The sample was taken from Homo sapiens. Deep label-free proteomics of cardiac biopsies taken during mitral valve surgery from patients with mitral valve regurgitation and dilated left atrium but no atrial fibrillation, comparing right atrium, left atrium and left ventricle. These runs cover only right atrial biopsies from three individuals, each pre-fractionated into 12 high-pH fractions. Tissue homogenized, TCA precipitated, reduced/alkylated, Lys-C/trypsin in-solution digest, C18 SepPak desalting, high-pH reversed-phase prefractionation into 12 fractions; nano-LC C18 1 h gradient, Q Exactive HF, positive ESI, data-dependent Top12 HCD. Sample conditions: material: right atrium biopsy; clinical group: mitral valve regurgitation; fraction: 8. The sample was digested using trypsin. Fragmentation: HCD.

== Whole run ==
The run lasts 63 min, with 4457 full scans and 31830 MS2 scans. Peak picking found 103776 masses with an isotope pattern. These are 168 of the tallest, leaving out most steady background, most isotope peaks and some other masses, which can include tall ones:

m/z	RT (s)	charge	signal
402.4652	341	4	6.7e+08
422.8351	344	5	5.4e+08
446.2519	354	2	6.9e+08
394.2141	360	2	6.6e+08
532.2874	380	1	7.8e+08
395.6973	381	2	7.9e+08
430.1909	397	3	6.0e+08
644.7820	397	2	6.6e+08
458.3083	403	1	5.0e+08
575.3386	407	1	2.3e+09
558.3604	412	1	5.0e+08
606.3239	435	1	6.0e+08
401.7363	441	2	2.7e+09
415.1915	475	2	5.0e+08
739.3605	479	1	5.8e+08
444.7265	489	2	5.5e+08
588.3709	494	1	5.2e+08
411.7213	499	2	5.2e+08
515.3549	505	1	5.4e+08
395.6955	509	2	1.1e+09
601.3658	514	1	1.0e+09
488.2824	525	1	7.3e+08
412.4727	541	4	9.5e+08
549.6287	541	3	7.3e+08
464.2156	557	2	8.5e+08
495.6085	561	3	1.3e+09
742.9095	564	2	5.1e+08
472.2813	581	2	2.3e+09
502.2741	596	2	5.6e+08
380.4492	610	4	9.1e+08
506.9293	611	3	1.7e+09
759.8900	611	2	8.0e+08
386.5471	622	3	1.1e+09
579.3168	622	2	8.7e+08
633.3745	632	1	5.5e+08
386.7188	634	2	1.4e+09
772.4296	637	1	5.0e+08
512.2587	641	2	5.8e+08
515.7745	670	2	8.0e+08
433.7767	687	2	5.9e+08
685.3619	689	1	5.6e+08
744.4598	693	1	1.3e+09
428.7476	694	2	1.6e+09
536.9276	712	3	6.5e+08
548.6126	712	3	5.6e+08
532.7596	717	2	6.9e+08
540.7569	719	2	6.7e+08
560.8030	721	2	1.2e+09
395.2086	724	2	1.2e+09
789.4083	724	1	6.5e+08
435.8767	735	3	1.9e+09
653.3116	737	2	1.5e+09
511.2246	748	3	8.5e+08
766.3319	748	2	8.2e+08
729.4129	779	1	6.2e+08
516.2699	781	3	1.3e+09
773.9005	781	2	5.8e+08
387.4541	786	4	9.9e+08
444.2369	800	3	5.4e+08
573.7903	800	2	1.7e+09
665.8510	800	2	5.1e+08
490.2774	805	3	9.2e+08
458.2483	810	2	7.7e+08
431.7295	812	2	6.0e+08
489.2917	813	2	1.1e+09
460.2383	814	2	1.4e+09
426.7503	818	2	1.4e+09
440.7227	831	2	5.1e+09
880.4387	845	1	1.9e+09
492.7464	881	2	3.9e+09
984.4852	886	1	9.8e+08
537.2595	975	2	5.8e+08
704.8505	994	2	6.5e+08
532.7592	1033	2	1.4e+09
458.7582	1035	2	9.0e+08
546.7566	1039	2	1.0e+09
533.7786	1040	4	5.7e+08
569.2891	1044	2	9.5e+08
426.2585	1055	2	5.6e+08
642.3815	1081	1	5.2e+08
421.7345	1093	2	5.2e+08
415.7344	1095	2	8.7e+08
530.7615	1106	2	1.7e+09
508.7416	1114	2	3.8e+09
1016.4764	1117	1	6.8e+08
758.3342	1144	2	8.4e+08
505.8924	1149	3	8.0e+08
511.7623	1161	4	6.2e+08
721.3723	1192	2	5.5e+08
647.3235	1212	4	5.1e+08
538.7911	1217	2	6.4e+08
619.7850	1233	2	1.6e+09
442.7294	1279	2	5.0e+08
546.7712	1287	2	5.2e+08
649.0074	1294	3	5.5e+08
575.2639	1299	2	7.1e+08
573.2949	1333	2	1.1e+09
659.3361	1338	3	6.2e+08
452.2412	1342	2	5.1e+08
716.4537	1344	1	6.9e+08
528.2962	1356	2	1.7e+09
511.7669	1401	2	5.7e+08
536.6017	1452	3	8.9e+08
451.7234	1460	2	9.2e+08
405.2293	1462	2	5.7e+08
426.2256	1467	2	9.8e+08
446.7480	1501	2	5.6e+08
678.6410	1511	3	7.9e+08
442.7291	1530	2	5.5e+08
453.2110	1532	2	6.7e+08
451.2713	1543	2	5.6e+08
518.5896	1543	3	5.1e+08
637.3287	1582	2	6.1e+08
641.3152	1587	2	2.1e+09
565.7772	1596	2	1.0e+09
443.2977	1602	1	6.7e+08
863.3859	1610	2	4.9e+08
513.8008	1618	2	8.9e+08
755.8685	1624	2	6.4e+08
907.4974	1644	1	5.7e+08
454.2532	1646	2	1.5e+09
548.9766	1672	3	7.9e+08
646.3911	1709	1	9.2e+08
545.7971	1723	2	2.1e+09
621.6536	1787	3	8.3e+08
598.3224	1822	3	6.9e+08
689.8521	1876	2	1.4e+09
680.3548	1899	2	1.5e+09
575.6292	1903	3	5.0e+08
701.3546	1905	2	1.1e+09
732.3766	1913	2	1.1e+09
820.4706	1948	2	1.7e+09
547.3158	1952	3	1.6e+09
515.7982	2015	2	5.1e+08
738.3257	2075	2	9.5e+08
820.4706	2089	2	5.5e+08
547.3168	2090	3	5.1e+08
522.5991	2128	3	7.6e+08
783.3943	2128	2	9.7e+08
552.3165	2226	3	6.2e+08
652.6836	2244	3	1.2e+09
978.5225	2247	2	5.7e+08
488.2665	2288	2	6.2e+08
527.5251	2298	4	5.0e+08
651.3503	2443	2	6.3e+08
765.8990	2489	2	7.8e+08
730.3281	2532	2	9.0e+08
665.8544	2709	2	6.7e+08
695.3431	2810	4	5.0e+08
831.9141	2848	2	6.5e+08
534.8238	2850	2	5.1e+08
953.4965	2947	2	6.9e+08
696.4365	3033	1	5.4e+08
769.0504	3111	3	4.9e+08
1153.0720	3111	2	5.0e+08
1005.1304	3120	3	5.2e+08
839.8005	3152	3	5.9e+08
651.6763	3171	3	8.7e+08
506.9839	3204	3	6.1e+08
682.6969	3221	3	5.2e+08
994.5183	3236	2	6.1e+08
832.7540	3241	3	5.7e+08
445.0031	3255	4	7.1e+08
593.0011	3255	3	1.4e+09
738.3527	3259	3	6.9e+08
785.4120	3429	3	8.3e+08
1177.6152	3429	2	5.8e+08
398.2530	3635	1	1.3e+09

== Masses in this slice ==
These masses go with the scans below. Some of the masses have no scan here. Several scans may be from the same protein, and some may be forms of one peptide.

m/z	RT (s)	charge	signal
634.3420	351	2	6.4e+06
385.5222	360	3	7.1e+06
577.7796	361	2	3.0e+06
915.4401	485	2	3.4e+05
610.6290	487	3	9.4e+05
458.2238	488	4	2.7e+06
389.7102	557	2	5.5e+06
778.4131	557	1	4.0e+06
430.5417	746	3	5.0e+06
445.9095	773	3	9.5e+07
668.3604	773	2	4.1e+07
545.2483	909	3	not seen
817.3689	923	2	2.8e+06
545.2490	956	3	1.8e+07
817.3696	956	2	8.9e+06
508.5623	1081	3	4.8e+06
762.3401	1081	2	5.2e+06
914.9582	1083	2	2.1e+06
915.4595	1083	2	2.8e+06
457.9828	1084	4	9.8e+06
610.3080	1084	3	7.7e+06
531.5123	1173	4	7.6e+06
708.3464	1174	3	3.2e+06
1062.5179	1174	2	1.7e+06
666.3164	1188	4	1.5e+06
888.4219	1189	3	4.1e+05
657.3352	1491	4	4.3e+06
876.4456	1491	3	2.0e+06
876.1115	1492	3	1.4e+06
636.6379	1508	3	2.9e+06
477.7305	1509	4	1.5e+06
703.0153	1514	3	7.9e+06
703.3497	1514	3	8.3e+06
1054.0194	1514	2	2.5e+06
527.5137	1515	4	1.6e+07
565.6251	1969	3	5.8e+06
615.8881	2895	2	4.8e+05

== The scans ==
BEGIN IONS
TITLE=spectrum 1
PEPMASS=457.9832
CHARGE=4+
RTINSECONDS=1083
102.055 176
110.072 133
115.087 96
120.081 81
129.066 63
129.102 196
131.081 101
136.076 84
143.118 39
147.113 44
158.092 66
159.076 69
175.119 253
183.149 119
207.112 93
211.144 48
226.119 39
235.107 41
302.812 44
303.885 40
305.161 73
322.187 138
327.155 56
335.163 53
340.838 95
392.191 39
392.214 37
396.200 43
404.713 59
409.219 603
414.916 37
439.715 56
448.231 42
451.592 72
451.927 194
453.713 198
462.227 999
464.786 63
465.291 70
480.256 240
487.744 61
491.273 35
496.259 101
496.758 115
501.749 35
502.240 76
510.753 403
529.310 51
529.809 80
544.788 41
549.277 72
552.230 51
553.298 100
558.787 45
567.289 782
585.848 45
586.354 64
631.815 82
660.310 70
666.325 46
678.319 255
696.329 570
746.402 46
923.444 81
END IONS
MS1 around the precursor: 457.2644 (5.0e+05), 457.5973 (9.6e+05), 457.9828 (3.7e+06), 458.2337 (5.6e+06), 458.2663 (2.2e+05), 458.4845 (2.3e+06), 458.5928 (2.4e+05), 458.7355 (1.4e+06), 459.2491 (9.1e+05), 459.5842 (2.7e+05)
ID: DKKHHYNPLESASFR - 98%
From: Nebulette (NEBL, O76041)
Identified fragments:
102.06,imm E
110.07,imm H
120.08,imm F
131.08,int SA-CO
136.08,imm Y
158.09,y1-NH3
159.08,int SA
175.12,y1
183.15,int PL-CO
207.11,int SF-CO
211.14,int PL
226.12,b2-H2O
235.11,int SF
305.16,y2-NH3
322.19,y2
340.84,b8³⁺
392.19,y3-NH3
396.20,b6-H2O²⁺
409.22,y3
453.71,b7-NH3²⁺
462.23,b7²⁺
480.26,y4
491.27,b4-H2O
501.75,b8-H2O²⁺
502.24,b8-NH3²⁺
510.75,b8²⁺
549.28,y5-H2O
552.23,int HHYN
558.79,b9-NH3²⁺
567.29,y5
631.82,b10²⁺
666.33,b11-H2O²⁺
678.32,y6-H2O
696.33,y6
923.44,b7

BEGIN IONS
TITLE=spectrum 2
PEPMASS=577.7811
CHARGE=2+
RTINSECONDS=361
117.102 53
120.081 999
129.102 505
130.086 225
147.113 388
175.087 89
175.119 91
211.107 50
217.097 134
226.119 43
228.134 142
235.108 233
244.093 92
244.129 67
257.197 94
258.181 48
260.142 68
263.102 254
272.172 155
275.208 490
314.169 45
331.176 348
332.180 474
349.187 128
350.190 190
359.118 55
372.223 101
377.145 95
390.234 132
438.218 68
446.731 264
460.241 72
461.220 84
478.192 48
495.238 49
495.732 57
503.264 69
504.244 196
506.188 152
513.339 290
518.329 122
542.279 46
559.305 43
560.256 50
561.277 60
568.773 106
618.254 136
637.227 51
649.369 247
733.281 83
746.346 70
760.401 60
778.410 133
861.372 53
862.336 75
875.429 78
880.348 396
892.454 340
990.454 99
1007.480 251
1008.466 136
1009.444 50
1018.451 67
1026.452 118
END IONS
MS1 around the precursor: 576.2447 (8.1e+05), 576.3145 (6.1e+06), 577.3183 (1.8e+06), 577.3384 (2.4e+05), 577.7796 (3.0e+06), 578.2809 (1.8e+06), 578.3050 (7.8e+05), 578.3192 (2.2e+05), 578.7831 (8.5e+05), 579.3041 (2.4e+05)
ID: FDNEMKDKK - 99%
From: Nebulette (NEBL, O76041)
Identified fragments:
120.08,imm F
129.10,y1-H2O
130.09,y1-NH3
147.11,y1
235.11,a2
244.09,int NE
244.13,int KD
257.20,y2-H2O
258.18,y2-NH3
260.14,int MK
263.10,b2
275.21,y2
359.12,int DNE
372.22,y3-H2O
377.15,b3
390.23,y3
438.22,y7-NH3²⁺
446.73,y7²⁺
478.19,a4
495.24,y8-H2O²⁺
495.73,y8-NH3²⁺
503.26,int MKDK
504.24,y8²⁺
506.19,b4
518.33,y4
568.77,precursor-H2O²⁺
637.23,b5
649.37,y5
760.40,y6-H2O
778.41,y6
862.34,b7-H2O
875.43,y7-NH3
880.35,b7
892.45,y7
1007.48,y8

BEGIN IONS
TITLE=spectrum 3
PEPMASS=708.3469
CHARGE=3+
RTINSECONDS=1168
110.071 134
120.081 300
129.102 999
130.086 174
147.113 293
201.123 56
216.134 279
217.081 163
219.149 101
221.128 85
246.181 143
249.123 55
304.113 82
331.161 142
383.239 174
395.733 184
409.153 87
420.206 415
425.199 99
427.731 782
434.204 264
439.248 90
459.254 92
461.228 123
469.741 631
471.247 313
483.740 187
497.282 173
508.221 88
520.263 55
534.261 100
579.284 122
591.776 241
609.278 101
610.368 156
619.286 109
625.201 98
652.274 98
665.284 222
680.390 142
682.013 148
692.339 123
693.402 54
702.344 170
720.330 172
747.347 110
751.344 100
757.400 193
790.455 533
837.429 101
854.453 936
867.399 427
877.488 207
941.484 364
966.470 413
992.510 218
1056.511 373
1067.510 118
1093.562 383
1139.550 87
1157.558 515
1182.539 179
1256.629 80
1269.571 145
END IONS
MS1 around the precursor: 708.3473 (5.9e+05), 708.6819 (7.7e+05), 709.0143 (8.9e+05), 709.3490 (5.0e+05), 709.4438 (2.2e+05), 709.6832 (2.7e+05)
ID: SKDKC[Carbamidomethyl]TFVTDSPM[Oxidation]LNHVK - 99%
From: Nebulette (NEBL, O76041)
Identified fragments:
110.07,imm H
120.08,imm F
129.10,y1-H2O
130.09,y1-NH3
147.11,y1
201.12,int VT
216.13,b2
217.08,int TD
221.13,b4-H2O²⁺
246.18,y2
249.12,int TF
304.11,int TDS
331.16,b3
383.24,y3
395.73,y7-CH4SO²⁺
409.15,int C[Carbamidomethyl]TF
425.20,b7-H2O²⁺
427.73,y7²⁺
434.20,b7²⁺
439.25,y8-CH4SO²⁺
459.25,b4
471.25,y8²⁺
483.74,b8²⁺
497.28,y4
508.22,int C[Carbamidomethyl]TFV
534.26,b9²⁺
579.28,y10²⁺
591.78,b10²⁺
609.28,int PM[Oxidation]LNH
610.37,y5
619.29,b5
692.34,a6
693.40,y6-CH4SO
702.34,y12²⁺
720.33,b6
757.40,y6
790.46,y7-CH4SO
837.43,y7-NH3
854.45,y7
867.40,b7
877.49,y8-CH4SO
941.48,y8
966.47,b8
992.51,y9-CH4SO
1056.51,y9
1067.51,b9
1093.56,y10-CH4SO
1139.55,y10-H2O
1157.56,y10
1182.54,b10
1256.63,y11
1269.57,b11

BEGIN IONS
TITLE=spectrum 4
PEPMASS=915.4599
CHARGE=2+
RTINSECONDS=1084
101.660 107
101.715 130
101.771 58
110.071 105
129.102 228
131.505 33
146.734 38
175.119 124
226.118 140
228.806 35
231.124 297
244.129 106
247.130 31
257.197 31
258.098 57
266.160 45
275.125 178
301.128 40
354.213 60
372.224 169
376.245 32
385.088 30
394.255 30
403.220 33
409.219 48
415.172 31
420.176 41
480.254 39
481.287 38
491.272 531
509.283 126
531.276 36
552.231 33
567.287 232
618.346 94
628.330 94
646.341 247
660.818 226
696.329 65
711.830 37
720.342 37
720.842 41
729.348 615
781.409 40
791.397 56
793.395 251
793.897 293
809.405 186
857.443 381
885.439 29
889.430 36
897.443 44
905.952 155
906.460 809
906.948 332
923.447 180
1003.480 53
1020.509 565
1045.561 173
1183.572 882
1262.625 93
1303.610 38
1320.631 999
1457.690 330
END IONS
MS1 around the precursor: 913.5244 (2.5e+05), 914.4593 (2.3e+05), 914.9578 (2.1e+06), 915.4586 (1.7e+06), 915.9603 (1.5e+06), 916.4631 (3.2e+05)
ID: DKKHHYNPLESASFR with an M+1 precursor - 99%
From: Nebulette (NEBL, O76041)
Identified fragments:
110.07,imm H
175.12,y1
226.12,b2-H2O
244.13,b2
247.13,int HH-CO
257.20,int KK
266.16,int KH
275.13,int HH
301.13,int HY
354.21,b3-H2O
372.22,b3
394.26,int KKH
403.22,int KHH
409.22,y3
415.17,int HYN
480.25,y4
481.29,a4
491.27,b4-H2O
509.28,b4
552.23,int HHYN
567.29,y5
618.35,a5
628.33,b5-H2O
646.34,b5
660.82,y11²⁺
696.33,y6
720.34,y12-H2O²⁺
720.84,y12-NH3²⁺
729.35,y12²⁺
781.41,a6
791.40,b6-H2O
793.40,y13²⁺
793.90,y13²⁺ M+1
809.41,b6
857.44,y14²⁺
905.95,precursor-H2O²⁺
906.46,y8
923.45,b7
1003.48,b8-NH3
1183.57,y10
1262.63,b10
1303.61,y11-NH3
1320.63,y11
1457.69,y12

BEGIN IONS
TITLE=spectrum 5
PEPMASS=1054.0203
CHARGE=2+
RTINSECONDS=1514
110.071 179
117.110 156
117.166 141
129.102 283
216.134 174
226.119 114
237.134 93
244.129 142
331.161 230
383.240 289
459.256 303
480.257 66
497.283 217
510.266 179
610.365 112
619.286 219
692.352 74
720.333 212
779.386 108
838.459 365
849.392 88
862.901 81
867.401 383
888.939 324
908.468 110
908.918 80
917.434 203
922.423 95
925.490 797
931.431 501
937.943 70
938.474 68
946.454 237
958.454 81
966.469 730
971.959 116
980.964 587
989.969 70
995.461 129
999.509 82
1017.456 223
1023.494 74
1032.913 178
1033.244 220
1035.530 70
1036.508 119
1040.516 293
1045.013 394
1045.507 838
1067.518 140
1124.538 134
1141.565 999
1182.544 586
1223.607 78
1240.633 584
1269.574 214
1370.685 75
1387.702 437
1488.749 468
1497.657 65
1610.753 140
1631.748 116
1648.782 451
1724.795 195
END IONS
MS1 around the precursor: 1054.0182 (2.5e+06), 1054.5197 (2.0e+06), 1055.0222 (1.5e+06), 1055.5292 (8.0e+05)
Relative to scan 3, this peptide measures about 15.99 Da lighter. Recurring here: scan 3's b7, b8, b9, b10, b11, y3, y4 and y5. Shifted by that mass: scan 3's y7 to 838.46, y8 to 925.49, y9 to 1040.52, y10 to 1141.57, y11 to 1240.63.
ID: SKDKC[Carbamidomethyl]TFVTDSPMLNHVK - 99%
From: Nebulette (NEBL, O76041)
Identified fragments:
110.07,imm H
129.10,y1-H2O
216.13,b2
237.13,int HV
244.13,int KD
331.16,b3
383.24,y3
459.26,b4
480.26,y4-NH3
497.28,y4
610.37,y5
619.29,b5
692.35,int PMLNHV
720.33,b6
838.46,y7
849.39,b7-H2O
862.90,b15²⁺
867.40,b7
888.94,y15²⁺
908.47,y8-NH3
922.42,b16-H2O²⁺
925.49,y8
931.43,b16²⁺
937.94,y16-NH3²⁺
938.47,a8
946.45,y16²⁺
966.47,b8
971.96,b17-H2O²⁺
980.96,b17²⁺
1023.49,y9-NH3
1040.52,y9
1045.01,precursor-H2O²⁺
1045.51,precursor-NH3²⁺
1067.52,b9
1124.54,y10-NH3
1141.57,y10
1182.54,b10
1223.61,y11-NH3
1240.63,y11
1269.57,b11
1370.69,y12-NH3
1387.70,y12
1488.75,y13
1497.66,b13
1610.75,b14
1631.75,y14-NH3
1648.78,y14
1724.80,b15

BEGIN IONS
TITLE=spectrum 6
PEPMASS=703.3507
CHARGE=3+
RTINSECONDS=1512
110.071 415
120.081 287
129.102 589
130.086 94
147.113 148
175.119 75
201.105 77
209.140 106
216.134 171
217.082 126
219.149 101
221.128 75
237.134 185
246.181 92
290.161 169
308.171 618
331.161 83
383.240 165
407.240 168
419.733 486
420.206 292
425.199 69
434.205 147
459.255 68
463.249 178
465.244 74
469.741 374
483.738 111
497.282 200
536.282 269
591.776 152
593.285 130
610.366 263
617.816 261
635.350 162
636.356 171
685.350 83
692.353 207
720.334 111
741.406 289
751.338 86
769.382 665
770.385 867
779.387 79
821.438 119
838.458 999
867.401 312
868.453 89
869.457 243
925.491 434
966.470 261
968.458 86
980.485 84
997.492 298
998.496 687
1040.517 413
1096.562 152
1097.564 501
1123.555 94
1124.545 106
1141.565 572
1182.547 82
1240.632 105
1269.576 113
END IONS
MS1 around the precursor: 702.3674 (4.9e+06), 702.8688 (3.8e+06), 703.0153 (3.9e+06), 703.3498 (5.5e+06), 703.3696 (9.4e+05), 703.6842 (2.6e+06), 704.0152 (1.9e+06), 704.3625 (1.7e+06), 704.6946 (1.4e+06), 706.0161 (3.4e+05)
ID: SKDKC[Carbamidomethyl]TFVTDSPMLNHVK with an M+1 precursor - 99%
From: Nebulette (NEBL, O76041)
Identified fragments:
110.07,imm H
120.08,imm F
129.10,y1-H2O
130.09,y1-NH3
147.11,y1
209.14,int HV-CO
216.13,b2
217.08,int TD
221.13,b4-H2O²⁺
237.13,int HV
246.18,y2
331.16,b3
383.24,y3
419.73,y7²⁺
425.20,b7-H2O²⁺
434.21,b7²⁺
459.26,b4
463.25,y8²⁺
483.74,b8²⁺
497.28,y4
591.78,b10²⁺
593.29,int PMLNH
610.37,y5
685.35,y12-H2O²⁺
692.35,int PMLNHV
720.33,b6
741.41,y6
821.44,y7-NH3
838.46,y7
867.40,b7
925.49,y8
966.47,b8
1040.52,y9
1123.56,y10-H2O
1124.55,y10-NH3
1141.57,y10
1182.55,b10
1240.63,y11
1269.58,b11

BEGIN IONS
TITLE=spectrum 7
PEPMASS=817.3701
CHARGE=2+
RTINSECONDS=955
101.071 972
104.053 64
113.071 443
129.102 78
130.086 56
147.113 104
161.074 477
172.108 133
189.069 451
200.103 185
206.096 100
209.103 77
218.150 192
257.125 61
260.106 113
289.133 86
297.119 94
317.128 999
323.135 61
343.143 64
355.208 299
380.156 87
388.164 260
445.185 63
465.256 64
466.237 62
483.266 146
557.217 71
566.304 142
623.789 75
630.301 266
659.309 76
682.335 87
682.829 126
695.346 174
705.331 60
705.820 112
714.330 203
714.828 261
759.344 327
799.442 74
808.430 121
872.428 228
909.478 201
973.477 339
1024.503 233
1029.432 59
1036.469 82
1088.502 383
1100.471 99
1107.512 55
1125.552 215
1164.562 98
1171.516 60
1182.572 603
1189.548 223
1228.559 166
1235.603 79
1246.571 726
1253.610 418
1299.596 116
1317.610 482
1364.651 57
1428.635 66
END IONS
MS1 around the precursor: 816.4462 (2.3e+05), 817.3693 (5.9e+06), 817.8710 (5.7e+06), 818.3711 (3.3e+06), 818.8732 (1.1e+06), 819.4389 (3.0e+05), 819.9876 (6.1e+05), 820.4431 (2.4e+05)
ID: GMQAGTDTLEM[Oxidation]QHAK - 99%
From: Nebulette (NEBL, O76041)
Identified fragments:
101.07,imm Q
104.05,imm M
129.10,y1-H2O
130.09,y1-NH3
147.11,y1
161.07,a2
172.11,int QA-CO
189.07,b2
200.10,int QA
209.10,int HA
218.15,y2
257.13,int QAG
260.11,int MQ
289.13,a3
317.13,b3
355.21,y3
388.16,b4
445.19,b5
465.26,y4-H2O
466.24,y4-NH3
483.27,y4
566.30,y5-CH4SO
623.79,y11²⁺
630.30,y5
659.31,y12²⁺
695.35,y6-CH4SO
714.33,y13-H2O²⁺
714.83,y13-NH3²⁺
759.34,y6
808.43,y7-CH4SO
872.43,y7
909.48,y8-CH4SO
973.48,y8
1024.50,y9-CH4SO
1088.50,y9
1125.55,y10-CH4SO
1182.57,y11-CH4SO
1189.55,y10
1228.56,y11-H2O
1246.57,y11
1253.61,y12-CH4SO
1299.60,y12-H2O
1317.61,y12
1428.64,y13-NH3

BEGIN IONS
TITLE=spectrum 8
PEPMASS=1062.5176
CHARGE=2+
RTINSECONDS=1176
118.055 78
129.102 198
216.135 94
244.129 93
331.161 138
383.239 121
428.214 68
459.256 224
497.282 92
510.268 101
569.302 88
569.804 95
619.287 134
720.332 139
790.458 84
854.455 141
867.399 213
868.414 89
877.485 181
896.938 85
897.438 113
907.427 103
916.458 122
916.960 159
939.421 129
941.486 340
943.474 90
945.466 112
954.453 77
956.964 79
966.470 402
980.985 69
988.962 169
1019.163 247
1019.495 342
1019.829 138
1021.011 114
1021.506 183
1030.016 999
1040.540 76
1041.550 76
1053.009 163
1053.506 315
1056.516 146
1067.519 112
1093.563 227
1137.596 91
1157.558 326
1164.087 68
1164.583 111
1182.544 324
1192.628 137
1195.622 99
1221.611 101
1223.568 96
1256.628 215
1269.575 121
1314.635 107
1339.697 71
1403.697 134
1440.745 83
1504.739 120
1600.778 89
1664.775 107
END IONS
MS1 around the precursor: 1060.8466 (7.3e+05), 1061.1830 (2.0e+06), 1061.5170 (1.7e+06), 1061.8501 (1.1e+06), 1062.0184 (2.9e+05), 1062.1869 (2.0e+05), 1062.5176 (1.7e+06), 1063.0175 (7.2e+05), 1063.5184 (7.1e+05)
ID: SKDKC[Carbamidomethyl]TFVTDSPM[Oxidation]LNHVK with an M+1 precursor - 95%
From: Nebulette (NEBL, O76041)
Identified fragments:
129.10,y1-H2O
216.14,b2
244.13,int KD
331.16,b3
383.24,y3
459.26,b4
497.28,y4
619.29,b5
720.33,b6
790.46,y7-CH4SO
854.46,y7
867.40,b7
877.49,y8-CH4SO
896.94,y15²⁺
897.44,y15²⁺ M+1
939.42,b16²⁺
941.49,y8
954.45,y16²⁺
966.47,b8
988.96,b17²⁺
1030.02,precursor-CH4SO²⁺
1053.01,precursor-H2O²⁺
1053.51,precursor-NH3²⁺
1056.52,y9
1067.52,b9
1093.56,y10-CH4SO
1157.56,y10
1182.54,b10
1192.63,y11-CH4SO
1256.63,y11
1269.58,b11
1339.70,y12-CH4SO
1403.70,y12
1440.75,y13-CH4SO
1504.74,y13
1600.78,y14-CH4SO
1664.78,y14

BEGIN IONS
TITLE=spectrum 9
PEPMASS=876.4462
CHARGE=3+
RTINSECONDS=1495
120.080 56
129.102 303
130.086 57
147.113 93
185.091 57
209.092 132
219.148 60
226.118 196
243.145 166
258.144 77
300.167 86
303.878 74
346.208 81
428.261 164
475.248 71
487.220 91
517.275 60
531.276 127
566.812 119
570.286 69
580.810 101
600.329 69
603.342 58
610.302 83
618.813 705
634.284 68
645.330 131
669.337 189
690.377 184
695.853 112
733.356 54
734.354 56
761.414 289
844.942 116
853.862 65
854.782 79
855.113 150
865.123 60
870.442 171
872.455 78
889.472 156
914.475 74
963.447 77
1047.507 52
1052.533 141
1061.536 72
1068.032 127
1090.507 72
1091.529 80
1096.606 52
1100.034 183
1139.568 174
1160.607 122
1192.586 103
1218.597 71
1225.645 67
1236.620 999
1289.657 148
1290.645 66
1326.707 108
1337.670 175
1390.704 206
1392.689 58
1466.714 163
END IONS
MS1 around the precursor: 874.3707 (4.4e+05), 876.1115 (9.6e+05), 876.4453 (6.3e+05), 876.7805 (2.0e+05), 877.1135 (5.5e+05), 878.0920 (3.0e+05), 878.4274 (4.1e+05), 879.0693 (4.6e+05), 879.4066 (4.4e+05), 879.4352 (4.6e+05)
ID: NKGKPM[Oxidation]LEFVETPSYQASKEAQK with an M+1 precursor - 95%
From: Nebulette (NEBL, O76041)
Identified fragments:
120.08,imm F
129.10,y1-H2O
130.09,y1-NH3
147.11,y1
185.09,int PS
226.12,b2-NH3
243.15,b2
258.14,y2-NH3
300.17,b3
346.21,y3
428.26,b4
475.25,y4
487.22,int PM[Oxidation]LE
531.28,b9²⁺
570.29,y10²⁺
580.81,b10²⁺
603.34,y5
610.30,y11-NH3²⁺
618.81,y11²⁺
634.28,int PSYQAS
645.33,b11²⁺
669.34,y12²⁺
690.38,y6
695.85,b12²⁺
733.36,int PM[Oxidation]LEFV
734.35,int PM[Oxidation]LEFV M+1
761.41,y7
854.78,precursor-CH4SO³⁺
855.11,precursor-CH4SO³⁺ M+1
870.44,precursor-NH3³⁺
872.46,y8-NH3
889.47,y8
914.48,b8
1052.53,y9
1061.54,b9
1068.03,b19-NH3²⁺
1091.53,y19-NH3²⁺
1096.61,b10-CH4SO
1100.03,y19²⁺
1139.57,y10
1160.61,b10
1192.59,y21²⁺
1236.62,y11
1289.66,b11
1326.71,b12-CH4SO
1337.67,y12
1390.70,b12
1466.71,y13

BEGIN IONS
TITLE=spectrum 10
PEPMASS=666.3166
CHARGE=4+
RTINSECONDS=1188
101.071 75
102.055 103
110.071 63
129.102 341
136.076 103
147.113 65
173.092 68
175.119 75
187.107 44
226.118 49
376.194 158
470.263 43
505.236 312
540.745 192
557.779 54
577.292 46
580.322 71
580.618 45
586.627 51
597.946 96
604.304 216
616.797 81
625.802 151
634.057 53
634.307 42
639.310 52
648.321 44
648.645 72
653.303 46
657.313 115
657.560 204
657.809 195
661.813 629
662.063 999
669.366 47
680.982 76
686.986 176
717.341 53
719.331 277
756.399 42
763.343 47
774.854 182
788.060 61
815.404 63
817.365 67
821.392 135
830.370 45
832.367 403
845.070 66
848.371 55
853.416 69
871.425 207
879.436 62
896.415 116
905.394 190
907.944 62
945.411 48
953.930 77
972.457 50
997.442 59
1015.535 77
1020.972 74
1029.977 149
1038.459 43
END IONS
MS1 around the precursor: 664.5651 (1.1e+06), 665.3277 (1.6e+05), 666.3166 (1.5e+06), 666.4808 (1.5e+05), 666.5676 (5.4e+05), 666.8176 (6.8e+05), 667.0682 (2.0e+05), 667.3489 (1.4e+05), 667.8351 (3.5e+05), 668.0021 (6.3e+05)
ID: EALRQASDKDDRPFQGEDVENSR - 99%
From: Afadin (AFDN, P55196)
Identified fragments:
101.07,imm Q
102.06,a1
173.09,a2
175.12,y1
376.19,y3
505.24,y4
557.78,b10²⁺
580.32,b5-H2O
586.63,b15³⁺
597.95,y15³⁺
604.30,y5
634.06,y22⁴⁺
634.31,y22⁴⁺ M+1
648.65,b17³⁺
661.81,precursor-H2O⁴⁺
662.06,precursor-NH3⁴⁺
669.37,b6
686.99,b18³⁺
717.34,y12²⁺
719.33,y6
756.40,b7
774.85,y13²⁺
815.40,b14²⁺
821.39,y21³⁺
830.37,y7-H2O
832.37,y14²⁺
845.07,y22³⁺
848.37,y7
853.42,b8-H2O
871.43,b8
879.44,b15²⁺
896.42,y15²⁺
905.39,y8
907.94,b16²⁺
945.41,y16-NH3²⁺
953.93,y16²⁺
972.46,b17²⁺
997.44,y17²⁺
1020.97,b18-H2O²⁺
1029.98,b18²⁺

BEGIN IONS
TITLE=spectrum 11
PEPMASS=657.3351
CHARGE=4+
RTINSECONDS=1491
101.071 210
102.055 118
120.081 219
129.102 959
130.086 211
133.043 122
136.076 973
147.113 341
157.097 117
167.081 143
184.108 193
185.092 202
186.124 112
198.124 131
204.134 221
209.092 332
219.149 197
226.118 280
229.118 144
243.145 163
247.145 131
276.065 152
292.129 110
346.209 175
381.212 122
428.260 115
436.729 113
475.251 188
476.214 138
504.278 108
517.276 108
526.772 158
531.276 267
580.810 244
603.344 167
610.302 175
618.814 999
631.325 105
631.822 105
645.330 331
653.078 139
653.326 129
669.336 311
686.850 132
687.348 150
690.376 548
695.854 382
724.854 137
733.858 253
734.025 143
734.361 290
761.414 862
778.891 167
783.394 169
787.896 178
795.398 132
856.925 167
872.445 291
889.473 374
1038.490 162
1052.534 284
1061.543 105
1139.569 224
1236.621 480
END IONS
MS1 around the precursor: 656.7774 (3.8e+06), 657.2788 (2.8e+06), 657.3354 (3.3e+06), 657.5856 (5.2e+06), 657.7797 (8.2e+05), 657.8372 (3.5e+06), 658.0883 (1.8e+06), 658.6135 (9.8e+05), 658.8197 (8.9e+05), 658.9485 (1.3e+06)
ID: NKGKPM[Oxidation]LEFVETPSYQASKEAQK - 99%
From: Nebulette (NEBL, O76041)
Identified fragments:
101.07,imm Q
102.06,imm E
120.08,imm F
129.10,y1-H2O
130.09,y1-NH3
136.08,imm Y
147.11,y1
157.10,int PS-CO
167.08,int PS-H2O
185.09,int PS
186.12,int KG
219.15,int FV-CO
226.12,b2-NH3
229.12,int VE
243.15,b2
247.15,int FV
292.13,int YQ
346.21,y3
381.21,y7²⁺
428.26,b4
436.73,y8-NH3²⁺
475.25,y4
476.21,int PSYQ
526.77,y9²⁺
531.28,b9²⁺
580.81,b10²⁺
603.34,y5
610.30,y11-NH3²⁺
618.81,y11²⁺
645.33,b11²⁺
653.08,precursor-NH3⁴⁺
653.33,precursor-NH3⁴⁺ M+1
669.34,y12²⁺
686.85,b12-H2O²⁺
687.35,b12-NH3²⁺
690.38,y6
695.85,b12²⁺
724.85,y13-H2O²⁺
733.86,y13²⁺
734.36,y13²⁺ M+1
761.41,y7
778.89,b14-H2O²⁺
783.39,y14²⁺
787.90,b14²⁺
795.40,y21³⁺
856.93,y15²⁺
872.45,y8-NH3
889.47,y8
1052.53,y9
1061.54,b9
1139.57,y10
1236.62,y11

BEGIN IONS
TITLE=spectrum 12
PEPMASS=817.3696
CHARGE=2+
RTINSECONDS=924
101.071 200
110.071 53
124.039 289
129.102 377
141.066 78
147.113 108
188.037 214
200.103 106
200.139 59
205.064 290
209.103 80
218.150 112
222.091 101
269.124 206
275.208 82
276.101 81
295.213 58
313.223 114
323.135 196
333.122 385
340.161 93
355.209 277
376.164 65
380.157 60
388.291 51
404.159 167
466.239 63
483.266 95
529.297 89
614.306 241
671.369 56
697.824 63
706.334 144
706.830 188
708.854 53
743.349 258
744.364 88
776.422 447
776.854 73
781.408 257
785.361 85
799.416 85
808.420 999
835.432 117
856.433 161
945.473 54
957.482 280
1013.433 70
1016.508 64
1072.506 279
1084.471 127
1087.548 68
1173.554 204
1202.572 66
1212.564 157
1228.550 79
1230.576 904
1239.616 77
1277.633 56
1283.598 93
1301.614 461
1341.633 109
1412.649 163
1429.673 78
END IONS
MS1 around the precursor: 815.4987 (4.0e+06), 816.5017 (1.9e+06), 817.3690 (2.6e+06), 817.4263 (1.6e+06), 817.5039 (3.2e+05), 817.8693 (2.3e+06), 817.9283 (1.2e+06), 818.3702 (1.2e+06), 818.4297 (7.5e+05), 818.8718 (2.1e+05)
Same precursor as scan 7. A modification may sit on another residue here, which would move the fragments between the two sites. The peaks in common include scan 7's y1, y2, y3 and y4.
ID: GM[Oxidation]QAGTDTLEMQHAK - 99%
From: Nebulette (NEBL, O76041)
Identified fragments:
101.07,imm Q
110.07,imm H
129.10,y1-H2O
141.07,b2-CH4SO
147.11,y1
200.10,int QA
200.14,y2-H2O
205.06,b2
209.10,int HA
218.15,y2
269.12,b3-CH4SO
276.10,int M[Oxidation]Q
333.12,b3
340.16,b4-CH4SO
355.21,y3
376.16,a4
404.16,b4
466.24,y4-NH3
483.27,y4
614.31,y5
706.33,y13-H2O²⁺
706.83,y13-NH3²⁺
743.35,y6
856.43,y7
957.48,y8
1072.51,y9
1173.55,y10
1212.56,y11-H2O
1230.58,y11
1283.60,y12-H2O
1301.61,y12
1412.65,y13-NH3
1429.67,y13

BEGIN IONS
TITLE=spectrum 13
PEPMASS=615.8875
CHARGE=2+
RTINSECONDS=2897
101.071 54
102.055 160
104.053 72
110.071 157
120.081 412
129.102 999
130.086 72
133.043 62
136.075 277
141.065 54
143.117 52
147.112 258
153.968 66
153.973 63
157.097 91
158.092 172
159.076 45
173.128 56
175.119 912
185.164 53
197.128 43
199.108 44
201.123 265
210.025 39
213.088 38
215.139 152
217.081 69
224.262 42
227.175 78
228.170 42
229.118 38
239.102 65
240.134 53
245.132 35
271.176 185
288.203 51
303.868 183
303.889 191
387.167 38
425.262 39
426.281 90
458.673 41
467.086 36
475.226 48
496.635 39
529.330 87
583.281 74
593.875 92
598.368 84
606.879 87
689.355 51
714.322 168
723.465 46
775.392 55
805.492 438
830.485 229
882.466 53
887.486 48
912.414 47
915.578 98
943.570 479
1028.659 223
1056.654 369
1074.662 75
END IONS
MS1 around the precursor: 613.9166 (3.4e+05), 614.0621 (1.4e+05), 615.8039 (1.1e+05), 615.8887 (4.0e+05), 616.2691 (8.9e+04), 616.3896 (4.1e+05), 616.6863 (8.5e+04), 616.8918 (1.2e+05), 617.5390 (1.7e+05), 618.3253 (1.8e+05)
ID: GVLRGVTFLLR - 70%
From: Alpha-1B-glycoprotein (A1BG, P04217), if the peptide is right
Identified fragments:
120.08,imm F
129.10,a2
157.10,b2
158.09,y1-NH3
173.13,int VT-CO
175.12,y1
201.12,int VT
227.18,int LL
271.18,y2-NH3
288.20,y2
426.28,b4
529.33,y9-NH3²⁺
606.88,precursor-H2O²⁺
805.49,y7
830.49,b8
915.58,a9
943.57,b9
1028.66,a10
1056.65,b10

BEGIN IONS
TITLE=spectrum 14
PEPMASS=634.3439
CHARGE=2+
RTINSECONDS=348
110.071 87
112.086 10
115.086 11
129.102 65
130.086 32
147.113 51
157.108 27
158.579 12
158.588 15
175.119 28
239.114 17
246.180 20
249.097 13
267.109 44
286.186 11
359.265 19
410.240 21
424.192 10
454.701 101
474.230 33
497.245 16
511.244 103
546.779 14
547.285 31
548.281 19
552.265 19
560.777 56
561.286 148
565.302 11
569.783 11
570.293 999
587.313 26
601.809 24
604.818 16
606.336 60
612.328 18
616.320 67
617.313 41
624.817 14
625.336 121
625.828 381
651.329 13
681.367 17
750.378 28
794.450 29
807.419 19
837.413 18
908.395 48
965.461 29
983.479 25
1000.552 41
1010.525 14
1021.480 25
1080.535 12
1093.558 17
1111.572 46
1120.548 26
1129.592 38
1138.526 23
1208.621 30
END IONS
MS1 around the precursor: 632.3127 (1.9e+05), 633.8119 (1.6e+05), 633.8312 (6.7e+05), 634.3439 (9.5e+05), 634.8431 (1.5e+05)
ID: RTSEIYSQRK - 99%
From: Nebulette (NEBL, O76041)
Identified fragments:
112.09,imm R-NH3
129.10,y1-H2O
130.09,y1-NH3
147.11,y1
286.19,y2-NH3
474.23,b4
547.29,y9-H2O²⁺
561.29,b9²⁺
570.29,b5-NH3
587.31,b5
625.34,precursor-H2O²⁺
625.83,precursor-NH3²⁺
681.37,y5
750.38,b6
794.45,y6
837.41,b7
965.46,b8
1010.53,y8
1093.56,y9-H2O
1111.57,y9

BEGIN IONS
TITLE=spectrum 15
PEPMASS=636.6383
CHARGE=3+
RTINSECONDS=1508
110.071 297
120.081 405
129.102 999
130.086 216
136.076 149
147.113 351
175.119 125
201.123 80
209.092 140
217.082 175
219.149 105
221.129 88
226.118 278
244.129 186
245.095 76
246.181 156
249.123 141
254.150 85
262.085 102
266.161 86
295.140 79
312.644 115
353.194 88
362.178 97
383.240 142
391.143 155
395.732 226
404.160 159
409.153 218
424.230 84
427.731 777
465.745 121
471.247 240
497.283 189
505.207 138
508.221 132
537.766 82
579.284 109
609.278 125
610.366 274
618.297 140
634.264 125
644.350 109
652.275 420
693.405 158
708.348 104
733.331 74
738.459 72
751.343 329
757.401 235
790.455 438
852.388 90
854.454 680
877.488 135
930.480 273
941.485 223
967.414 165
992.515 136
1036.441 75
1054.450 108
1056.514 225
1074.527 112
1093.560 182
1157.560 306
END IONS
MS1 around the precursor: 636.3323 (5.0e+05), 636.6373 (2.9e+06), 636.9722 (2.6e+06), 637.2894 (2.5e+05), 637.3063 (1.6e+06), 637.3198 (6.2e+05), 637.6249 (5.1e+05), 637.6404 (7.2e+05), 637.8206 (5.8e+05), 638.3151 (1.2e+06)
Against scan 3, the neutral mass is about 215.13 Da lighter. Recurring here: that scan's y6, y7, y7²⁺, y8, y8²⁺, y9, y10 and y10²⁺. Shifted by that mass: that scan's b4 to 244.13 (b2 here), b5 to 404.16 (b3 here), b6 to 505.21 (b4 here), b7 to 652.28 (b5 here), b8 to 751.34 (b6 here).
ID: DKC[Carbamidomethyl]TFVTDSPM[Oxidation]LNHVK - 99%
From: Nebulette (NEBL, O76041)
Identified fragments:
110.07,imm H
120.08,imm F
129.10,y1-H2O
130.09,y1-NH3
147.11,y1
201.12,int VT
217.08,int TD
221.13,int TF-CO
226.12,b2-H2O
244.13,b2
245.10,int PM[Oxidation]
246.18,y2
249.12,int TF
262.09,int C[Carbamidomethyl]T
383.24,y3
391.14,int C[Carbamidomethyl]TF-H2O
395.73,y7-CH4SO²⁺
404.16,b3
409.15,int C[Carbamidomethyl]TF
427.73,y7²⁺
471.25,y8²⁺
497.28,y4
505.21,b4
508.22,int C[Carbamidomethyl]TFV
579.28,y10²⁺
609.28,int PM[Oxidation]LNH
610.37,y5
634.26,b5-H2O
652.28,b5
693.41,y6-CH4SO
708.35,int PM[Oxidation]LNHV
733.33,b6-H2O
751.34,b6
757.40,y6
790.46,y7-CH4SO
852.39,b7
854.45,y7
877.49,y8-CH4SO
941.49,y8
967.41,b8
992.52,y9-CH4SO
1036.44,b9-H2O
1054.45,b9
1056.51,y9
1093.56,y10-CH4SO
1157.56,y10

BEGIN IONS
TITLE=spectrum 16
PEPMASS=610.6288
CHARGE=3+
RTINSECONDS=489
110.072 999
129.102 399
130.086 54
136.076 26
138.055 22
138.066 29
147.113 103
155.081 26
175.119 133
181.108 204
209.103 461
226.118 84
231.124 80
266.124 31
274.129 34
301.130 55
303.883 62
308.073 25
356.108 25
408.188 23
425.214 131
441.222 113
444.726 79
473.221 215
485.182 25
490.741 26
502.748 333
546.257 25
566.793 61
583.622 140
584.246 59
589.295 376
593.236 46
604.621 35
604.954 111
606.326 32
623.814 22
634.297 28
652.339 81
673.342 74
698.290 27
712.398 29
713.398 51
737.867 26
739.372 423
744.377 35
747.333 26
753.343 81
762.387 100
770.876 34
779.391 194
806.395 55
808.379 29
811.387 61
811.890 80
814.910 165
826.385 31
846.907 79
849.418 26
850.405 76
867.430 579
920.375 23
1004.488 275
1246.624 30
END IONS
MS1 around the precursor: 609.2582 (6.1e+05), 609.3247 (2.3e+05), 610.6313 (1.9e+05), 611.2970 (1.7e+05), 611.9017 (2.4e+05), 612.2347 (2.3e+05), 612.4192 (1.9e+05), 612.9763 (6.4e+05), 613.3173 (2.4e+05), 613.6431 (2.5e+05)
ID: HAM[Oxidation]EVNKHQSNISYR - 99%
From: Nebulette (NEBL, O76041)
Identified fragments:
110.07,imm H
136.08,imm Y
175.12,y1
181.11,a2
209.10,b2
266.12,int HQ
408.19,y3-NH3
425.21,y3
473.22,b8-H2O²⁺
485.18,b4
502.75,y8²⁺
546.26,b9²⁺
566.79,y9²⁺
584.25,b5
589.30,precursor-CH4SO³⁺
604.62,precursor-H2O³⁺
604.95,precursor-NH3³⁺
623.81,y10²⁺
634.30,b6-CH4SO
652.34,y5
673.34,y11²⁺
698.29,b6
737.87,y12²⁺
739.37,y6
762.39,b7-CH4SO
779.39,y13-CH4SO²⁺
808.38,b7-H2O
811.39,y13²⁺
811.89,y13²⁺ M+1
814.91,y14-CH4SO²⁺
826.39,b7
846.91,y14²⁺
849.42,y7-H2O
850.41,y7-NH3
867.43,y7
1004.49,y8
1246.62,y10

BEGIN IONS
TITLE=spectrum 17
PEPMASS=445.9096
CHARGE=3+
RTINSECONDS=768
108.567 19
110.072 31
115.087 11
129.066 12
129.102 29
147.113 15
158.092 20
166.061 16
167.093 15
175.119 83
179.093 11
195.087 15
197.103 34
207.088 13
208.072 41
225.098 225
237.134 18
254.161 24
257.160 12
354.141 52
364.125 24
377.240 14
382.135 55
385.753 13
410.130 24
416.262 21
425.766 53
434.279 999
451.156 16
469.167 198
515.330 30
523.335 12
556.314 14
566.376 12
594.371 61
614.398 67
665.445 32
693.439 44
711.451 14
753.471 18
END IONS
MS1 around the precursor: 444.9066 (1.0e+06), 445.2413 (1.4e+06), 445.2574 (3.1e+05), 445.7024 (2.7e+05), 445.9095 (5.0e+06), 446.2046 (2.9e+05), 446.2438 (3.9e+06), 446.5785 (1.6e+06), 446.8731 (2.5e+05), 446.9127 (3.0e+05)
ID: SHEDPRVVAAVR - 99%
From: Protein NipSnap homolog 3A (NIPSNAP3A, Q9UFN0) (or a close relative)
Identified fragments:
110.07,imm H
158.09,y1-NH3
175.12,y1
197.10,a2
207.09,b2-H2O
225.10,b2
254.16,int PR
257.16,y2-NH3
354.14,b3
364.13,int HED-H2O
377.24,y7-NH3²⁺
382.14,int HED
385.75,y7²⁺
416.26,y4
425.77,y8-NH3²⁺
434.28,y8²⁺
451.16,b4-H2O
469.17,b4
515.33,y5
523.34,int PRVVA
556.31,y10²⁺
594.37,int PRVVAA
614.40,y6
753.47,y7-NH3

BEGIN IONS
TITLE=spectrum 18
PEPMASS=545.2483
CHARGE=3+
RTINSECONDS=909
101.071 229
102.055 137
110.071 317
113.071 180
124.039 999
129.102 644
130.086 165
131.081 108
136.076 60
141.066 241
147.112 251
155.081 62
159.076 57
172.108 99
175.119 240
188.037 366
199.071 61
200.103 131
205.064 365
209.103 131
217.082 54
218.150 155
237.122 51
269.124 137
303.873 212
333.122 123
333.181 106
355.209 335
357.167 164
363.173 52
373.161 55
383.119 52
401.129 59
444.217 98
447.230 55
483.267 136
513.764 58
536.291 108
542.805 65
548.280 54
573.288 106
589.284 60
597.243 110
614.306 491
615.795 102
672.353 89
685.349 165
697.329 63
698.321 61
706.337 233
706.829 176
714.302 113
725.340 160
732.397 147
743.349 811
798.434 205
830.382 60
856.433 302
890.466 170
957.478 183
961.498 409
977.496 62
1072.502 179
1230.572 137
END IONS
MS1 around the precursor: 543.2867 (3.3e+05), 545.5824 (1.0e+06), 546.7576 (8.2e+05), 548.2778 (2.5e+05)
Same neutral mass as scan 12, in a different charge state and at about the same time. Shared peaks include scan 12's y3, y4, y5, y6, y7, y8, y9 and y11.
ID: GM[Oxidation]QAGTDTLEMQHAK - 99%
From: Nebulette (NEBL, O76041)
Identified fragments:
101.07,imm Q
102.06,imm E
110.07,imm H
129.10,y1-H2O
130.09,y1-NH3
131.08,int GT-CO
141.07,b2-CH4SO
147.11,y1
159.08,int GT
172.11,int QA-CO
199.07,int TD-H2O
200.10,int QA
205.06,b2
209.10,int HA
217.08,int TD
218.15,y2
269.12,b3-CH4SO
333.12,b3
355.21,y3
363.17,y6-H2O²⁺
483.27,y4
614.31,y5
615.80,y11²⁺
706.34,y13-H2O²⁺
706.83,y13-NH3²⁺
714.30,b8-CH4SO
725.34,y6-H2O
743.35,y6
856.43,y7
957.48,y8
1072.50,y9
1230.57,y11

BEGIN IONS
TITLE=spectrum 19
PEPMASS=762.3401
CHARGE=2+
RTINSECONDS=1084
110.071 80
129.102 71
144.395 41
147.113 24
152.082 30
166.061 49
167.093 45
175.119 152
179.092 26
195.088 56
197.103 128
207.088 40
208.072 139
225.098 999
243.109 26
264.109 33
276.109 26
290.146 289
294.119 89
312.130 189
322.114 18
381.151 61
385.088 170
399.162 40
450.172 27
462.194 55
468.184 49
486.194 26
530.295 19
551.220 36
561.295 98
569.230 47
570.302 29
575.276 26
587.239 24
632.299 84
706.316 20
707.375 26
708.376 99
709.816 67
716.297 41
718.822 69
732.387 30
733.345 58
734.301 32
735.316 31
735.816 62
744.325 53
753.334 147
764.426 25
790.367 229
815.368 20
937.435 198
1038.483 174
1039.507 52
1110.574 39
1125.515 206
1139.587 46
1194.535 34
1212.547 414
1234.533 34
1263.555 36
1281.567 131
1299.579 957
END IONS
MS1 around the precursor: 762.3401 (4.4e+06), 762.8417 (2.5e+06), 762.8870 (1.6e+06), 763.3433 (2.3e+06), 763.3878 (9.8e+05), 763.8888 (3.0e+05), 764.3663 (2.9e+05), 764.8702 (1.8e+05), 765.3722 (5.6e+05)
ID: SHSSSTFGTGLGDDR - 99%
From: Nebulette (NEBL, O76041)
Identified fragments:
110.07,imm H
175.12,y1
197.10,a2
207.09,b2-H2O
225.10,b2
290.15,y2
294.12,b3-H2O
312.13,b3
381.15,b4-H2O
399.16,b4
462.19,y4
468.18,b5-H2O
486.19,b5
569.23,b6-H2O
575.28,y5
587.24,b6
632.30,y6
709.82,y14-H2O²⁺
716.30,b7-H2O
718.82,y14²⁺
733.35,y7
753.33,precursor-H2O²⁺
790.37,y8
937.44,y9
1038.48,y10
1125.52,y11
1194.54,y12-H2O
1212.55,y12
1234.53,b13
1281.57,y13-H2O
1299.58,y13

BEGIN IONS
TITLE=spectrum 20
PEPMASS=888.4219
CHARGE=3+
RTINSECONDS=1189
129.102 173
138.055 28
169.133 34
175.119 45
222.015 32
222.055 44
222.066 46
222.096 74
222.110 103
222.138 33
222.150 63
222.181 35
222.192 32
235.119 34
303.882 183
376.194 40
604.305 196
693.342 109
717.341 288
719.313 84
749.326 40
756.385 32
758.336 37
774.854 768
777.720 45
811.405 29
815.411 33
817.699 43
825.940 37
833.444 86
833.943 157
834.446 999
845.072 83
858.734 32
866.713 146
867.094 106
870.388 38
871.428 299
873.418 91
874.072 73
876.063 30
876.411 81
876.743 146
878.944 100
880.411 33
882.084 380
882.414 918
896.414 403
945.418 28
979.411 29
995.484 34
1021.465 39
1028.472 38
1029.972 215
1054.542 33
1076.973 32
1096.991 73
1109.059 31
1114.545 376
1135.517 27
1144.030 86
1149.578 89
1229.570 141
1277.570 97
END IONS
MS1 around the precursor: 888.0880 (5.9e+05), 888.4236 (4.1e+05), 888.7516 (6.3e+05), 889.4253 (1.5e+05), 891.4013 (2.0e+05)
ID: EALRQASDKDDRPFQGEDVENSR with an M+1 precursor - 90%
From: Afadin (AFDN, P55196)
Identified fragments:
175.12,y1
376.19,y3
604.31,y5
693.34,b12²⁺
717.34,y12²⁺
774.85,y13²⁺
815.41,b14²⁺
845.07,y22³⁺
871.43,b8
882.08,precursor-H2O³⁺
882.41,precursor-NH3³⁺
896.41,y15²⁺
945.42,y16-NH3²⁺
1021.47,b18-NH3²⁺
1029.97,b18²⁺
1096.99,y19²⁺
1114.55,b10
1135.52,b20-NH3²⁺
1144.03,b20²⁺
1229.57,b11
1277.57,y11

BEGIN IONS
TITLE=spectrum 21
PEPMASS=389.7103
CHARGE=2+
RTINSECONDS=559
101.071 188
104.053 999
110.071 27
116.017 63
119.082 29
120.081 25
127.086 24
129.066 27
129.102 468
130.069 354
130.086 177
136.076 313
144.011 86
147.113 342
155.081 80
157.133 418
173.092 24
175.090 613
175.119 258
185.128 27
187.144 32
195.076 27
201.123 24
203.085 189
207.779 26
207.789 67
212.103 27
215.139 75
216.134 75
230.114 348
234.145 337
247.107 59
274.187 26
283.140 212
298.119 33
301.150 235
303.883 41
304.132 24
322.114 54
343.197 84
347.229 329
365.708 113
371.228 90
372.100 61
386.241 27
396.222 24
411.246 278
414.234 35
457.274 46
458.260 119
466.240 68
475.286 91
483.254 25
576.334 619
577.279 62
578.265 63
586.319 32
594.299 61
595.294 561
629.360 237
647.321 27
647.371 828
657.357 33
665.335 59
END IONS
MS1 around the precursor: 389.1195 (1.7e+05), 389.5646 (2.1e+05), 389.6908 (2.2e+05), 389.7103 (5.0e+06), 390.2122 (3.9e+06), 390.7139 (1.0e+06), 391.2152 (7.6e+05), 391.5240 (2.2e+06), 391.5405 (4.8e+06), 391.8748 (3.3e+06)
ID: MATQISK - 99%
From: Nebulette (NEBL, O76041)
Identified fragments:
101.07,imm Q
104.05,imm M
129.10,y1-H2O
130.09,y1-NH3
147.11,y1
155.08,int AT-H2O
173.09,int AT
175.09,a2
201.12,int IS
203.09,b2
212.10,int TQ-H2O
216.13,y2-H2O
230.11,int TQ
234.15,y2
283.14,int ATQ-H2O
301.15,int ATQ
304.13,b3
343.20,int TQI
347.23,y3
414.23,int ATQI
457.27,y4-H2O
458.26,y4-NH3
475.29,y4
576.33,y5
629.36,y6-H2O
647.37,y6

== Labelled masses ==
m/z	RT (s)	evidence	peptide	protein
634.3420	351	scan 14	RTSEIYSQRK	NEBL
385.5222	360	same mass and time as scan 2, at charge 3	FDNEMKDKK	NEBL
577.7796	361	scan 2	FDNEMKDKK	NEBL
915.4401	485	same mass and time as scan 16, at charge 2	HAM[Oxidation]EVNKHQSNISYR	NEBL
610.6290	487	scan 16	HAM[Oxidation]EVNKHQSNISYR	NEBL
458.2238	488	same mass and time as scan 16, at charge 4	HAM[Oxidation]EVNKHQSNISYR	NEBL
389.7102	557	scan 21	MATQISK	NEBL
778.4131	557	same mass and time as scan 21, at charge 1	MATQISK	NEBL
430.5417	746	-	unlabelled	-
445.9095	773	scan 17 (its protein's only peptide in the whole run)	SHEDPRVVAAVR	NIPSNAP3A (or a close relative) (rests on one peptide)
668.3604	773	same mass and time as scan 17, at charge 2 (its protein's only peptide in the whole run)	SHEDPRVVAAVR	NIPSNAP3A (or a close relative) (rests on one peptide)
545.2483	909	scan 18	GM[Oxidation]QAGTDTLEMQHAK	NEBL
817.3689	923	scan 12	GM[Oxidation]QAGTDTLEMQHAK	NEBL
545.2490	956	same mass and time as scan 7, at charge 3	GMQAGTDTLEM[Oxidation]QHAK	NEBL
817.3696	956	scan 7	GMQAGTDTLEM[Oxidation]QHAK	NEBL
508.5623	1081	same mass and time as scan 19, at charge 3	SHSSSTFGTGLGDDR	NEBL
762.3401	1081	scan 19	SHSSSTFGTGLGDDR	NEBL
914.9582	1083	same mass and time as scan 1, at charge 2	DKKHHYNPLESASFR	NEBL
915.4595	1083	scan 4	DKKHHYNPLESASFR with an M+1 precursor	NEBL
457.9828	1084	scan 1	DKKHHYNPLESASFR	NEBL
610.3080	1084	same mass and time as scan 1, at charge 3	DKKHHYNPLESASFR	NEBL
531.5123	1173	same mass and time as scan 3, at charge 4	SKDKC[Carbamidomethyl]TFVTDSPM[Oxidation]LNHVK	NEBL
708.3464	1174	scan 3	SKDKC[Carbamidomethyl]TFVTDSPM[Oxidation]LNHVK	NEBL
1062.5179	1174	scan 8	SKDKC[Carbamidomethyl]TFVTDSPM[Oxidation]LNHVK with an M+1 precursor	NEBL
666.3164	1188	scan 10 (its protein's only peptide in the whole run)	EALRQASDKDDRPFQGEDVENSR	AFDN (rests on one peptide)
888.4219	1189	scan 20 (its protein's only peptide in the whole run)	EALRQASDKDDRPFQGEDVENSR with an M+1 precursor	AFDN (rests on one peptide)
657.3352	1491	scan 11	NKGKPM[Oxidation]LEFVETPSYQASKEAQK	NEBL
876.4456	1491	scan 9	NKGKPM[Oxidation]LEFVETPSYQASKEAQK with an M+1 precursor	NEBL
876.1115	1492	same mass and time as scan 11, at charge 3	NKGKPM[Oxidation]LEFVETPSYQASKEAQK	NEBL
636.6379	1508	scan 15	DKC[Carbamidomethyl]TFVTDSPM[Oxidation]LNHVK	NEBL
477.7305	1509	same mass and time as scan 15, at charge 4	DKC[Carbamidomethyl]TFVTDSPM[Oxidation]LNHVK	NEBL
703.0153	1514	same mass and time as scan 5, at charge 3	SKDKC[Carbamidomethyl]TFVTDSPMLNHVK	NEBL
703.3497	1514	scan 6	SKDKC[Carbamidomethyl]TFVTDSPMLNHVK with an M+1 precursor	NEBL
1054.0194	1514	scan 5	SKDKC[Carbamidomethyl]TFVTDSPMLNHVK	NEBL
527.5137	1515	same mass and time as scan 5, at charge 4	SKDKC[Carbamidomethyl]TFVTDSPMLNHVK	NEBL
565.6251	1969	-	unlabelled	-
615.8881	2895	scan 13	GVLRGVTFLLR (uncertain)	A1BG, if the peptide is right

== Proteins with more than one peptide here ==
- Scans 1, 2, 3, 4, 5, 6, 7, 8, 9, 11, 12, 14, 15, 16, 18, 19 and 21: 10 peptides of Nebulette (NEBL, O76041). These scans cover residues 61-78, 150-164, 184-190, 235-255, 346-368, 461-475, 550-559 and 883-897 of its 1014 residues.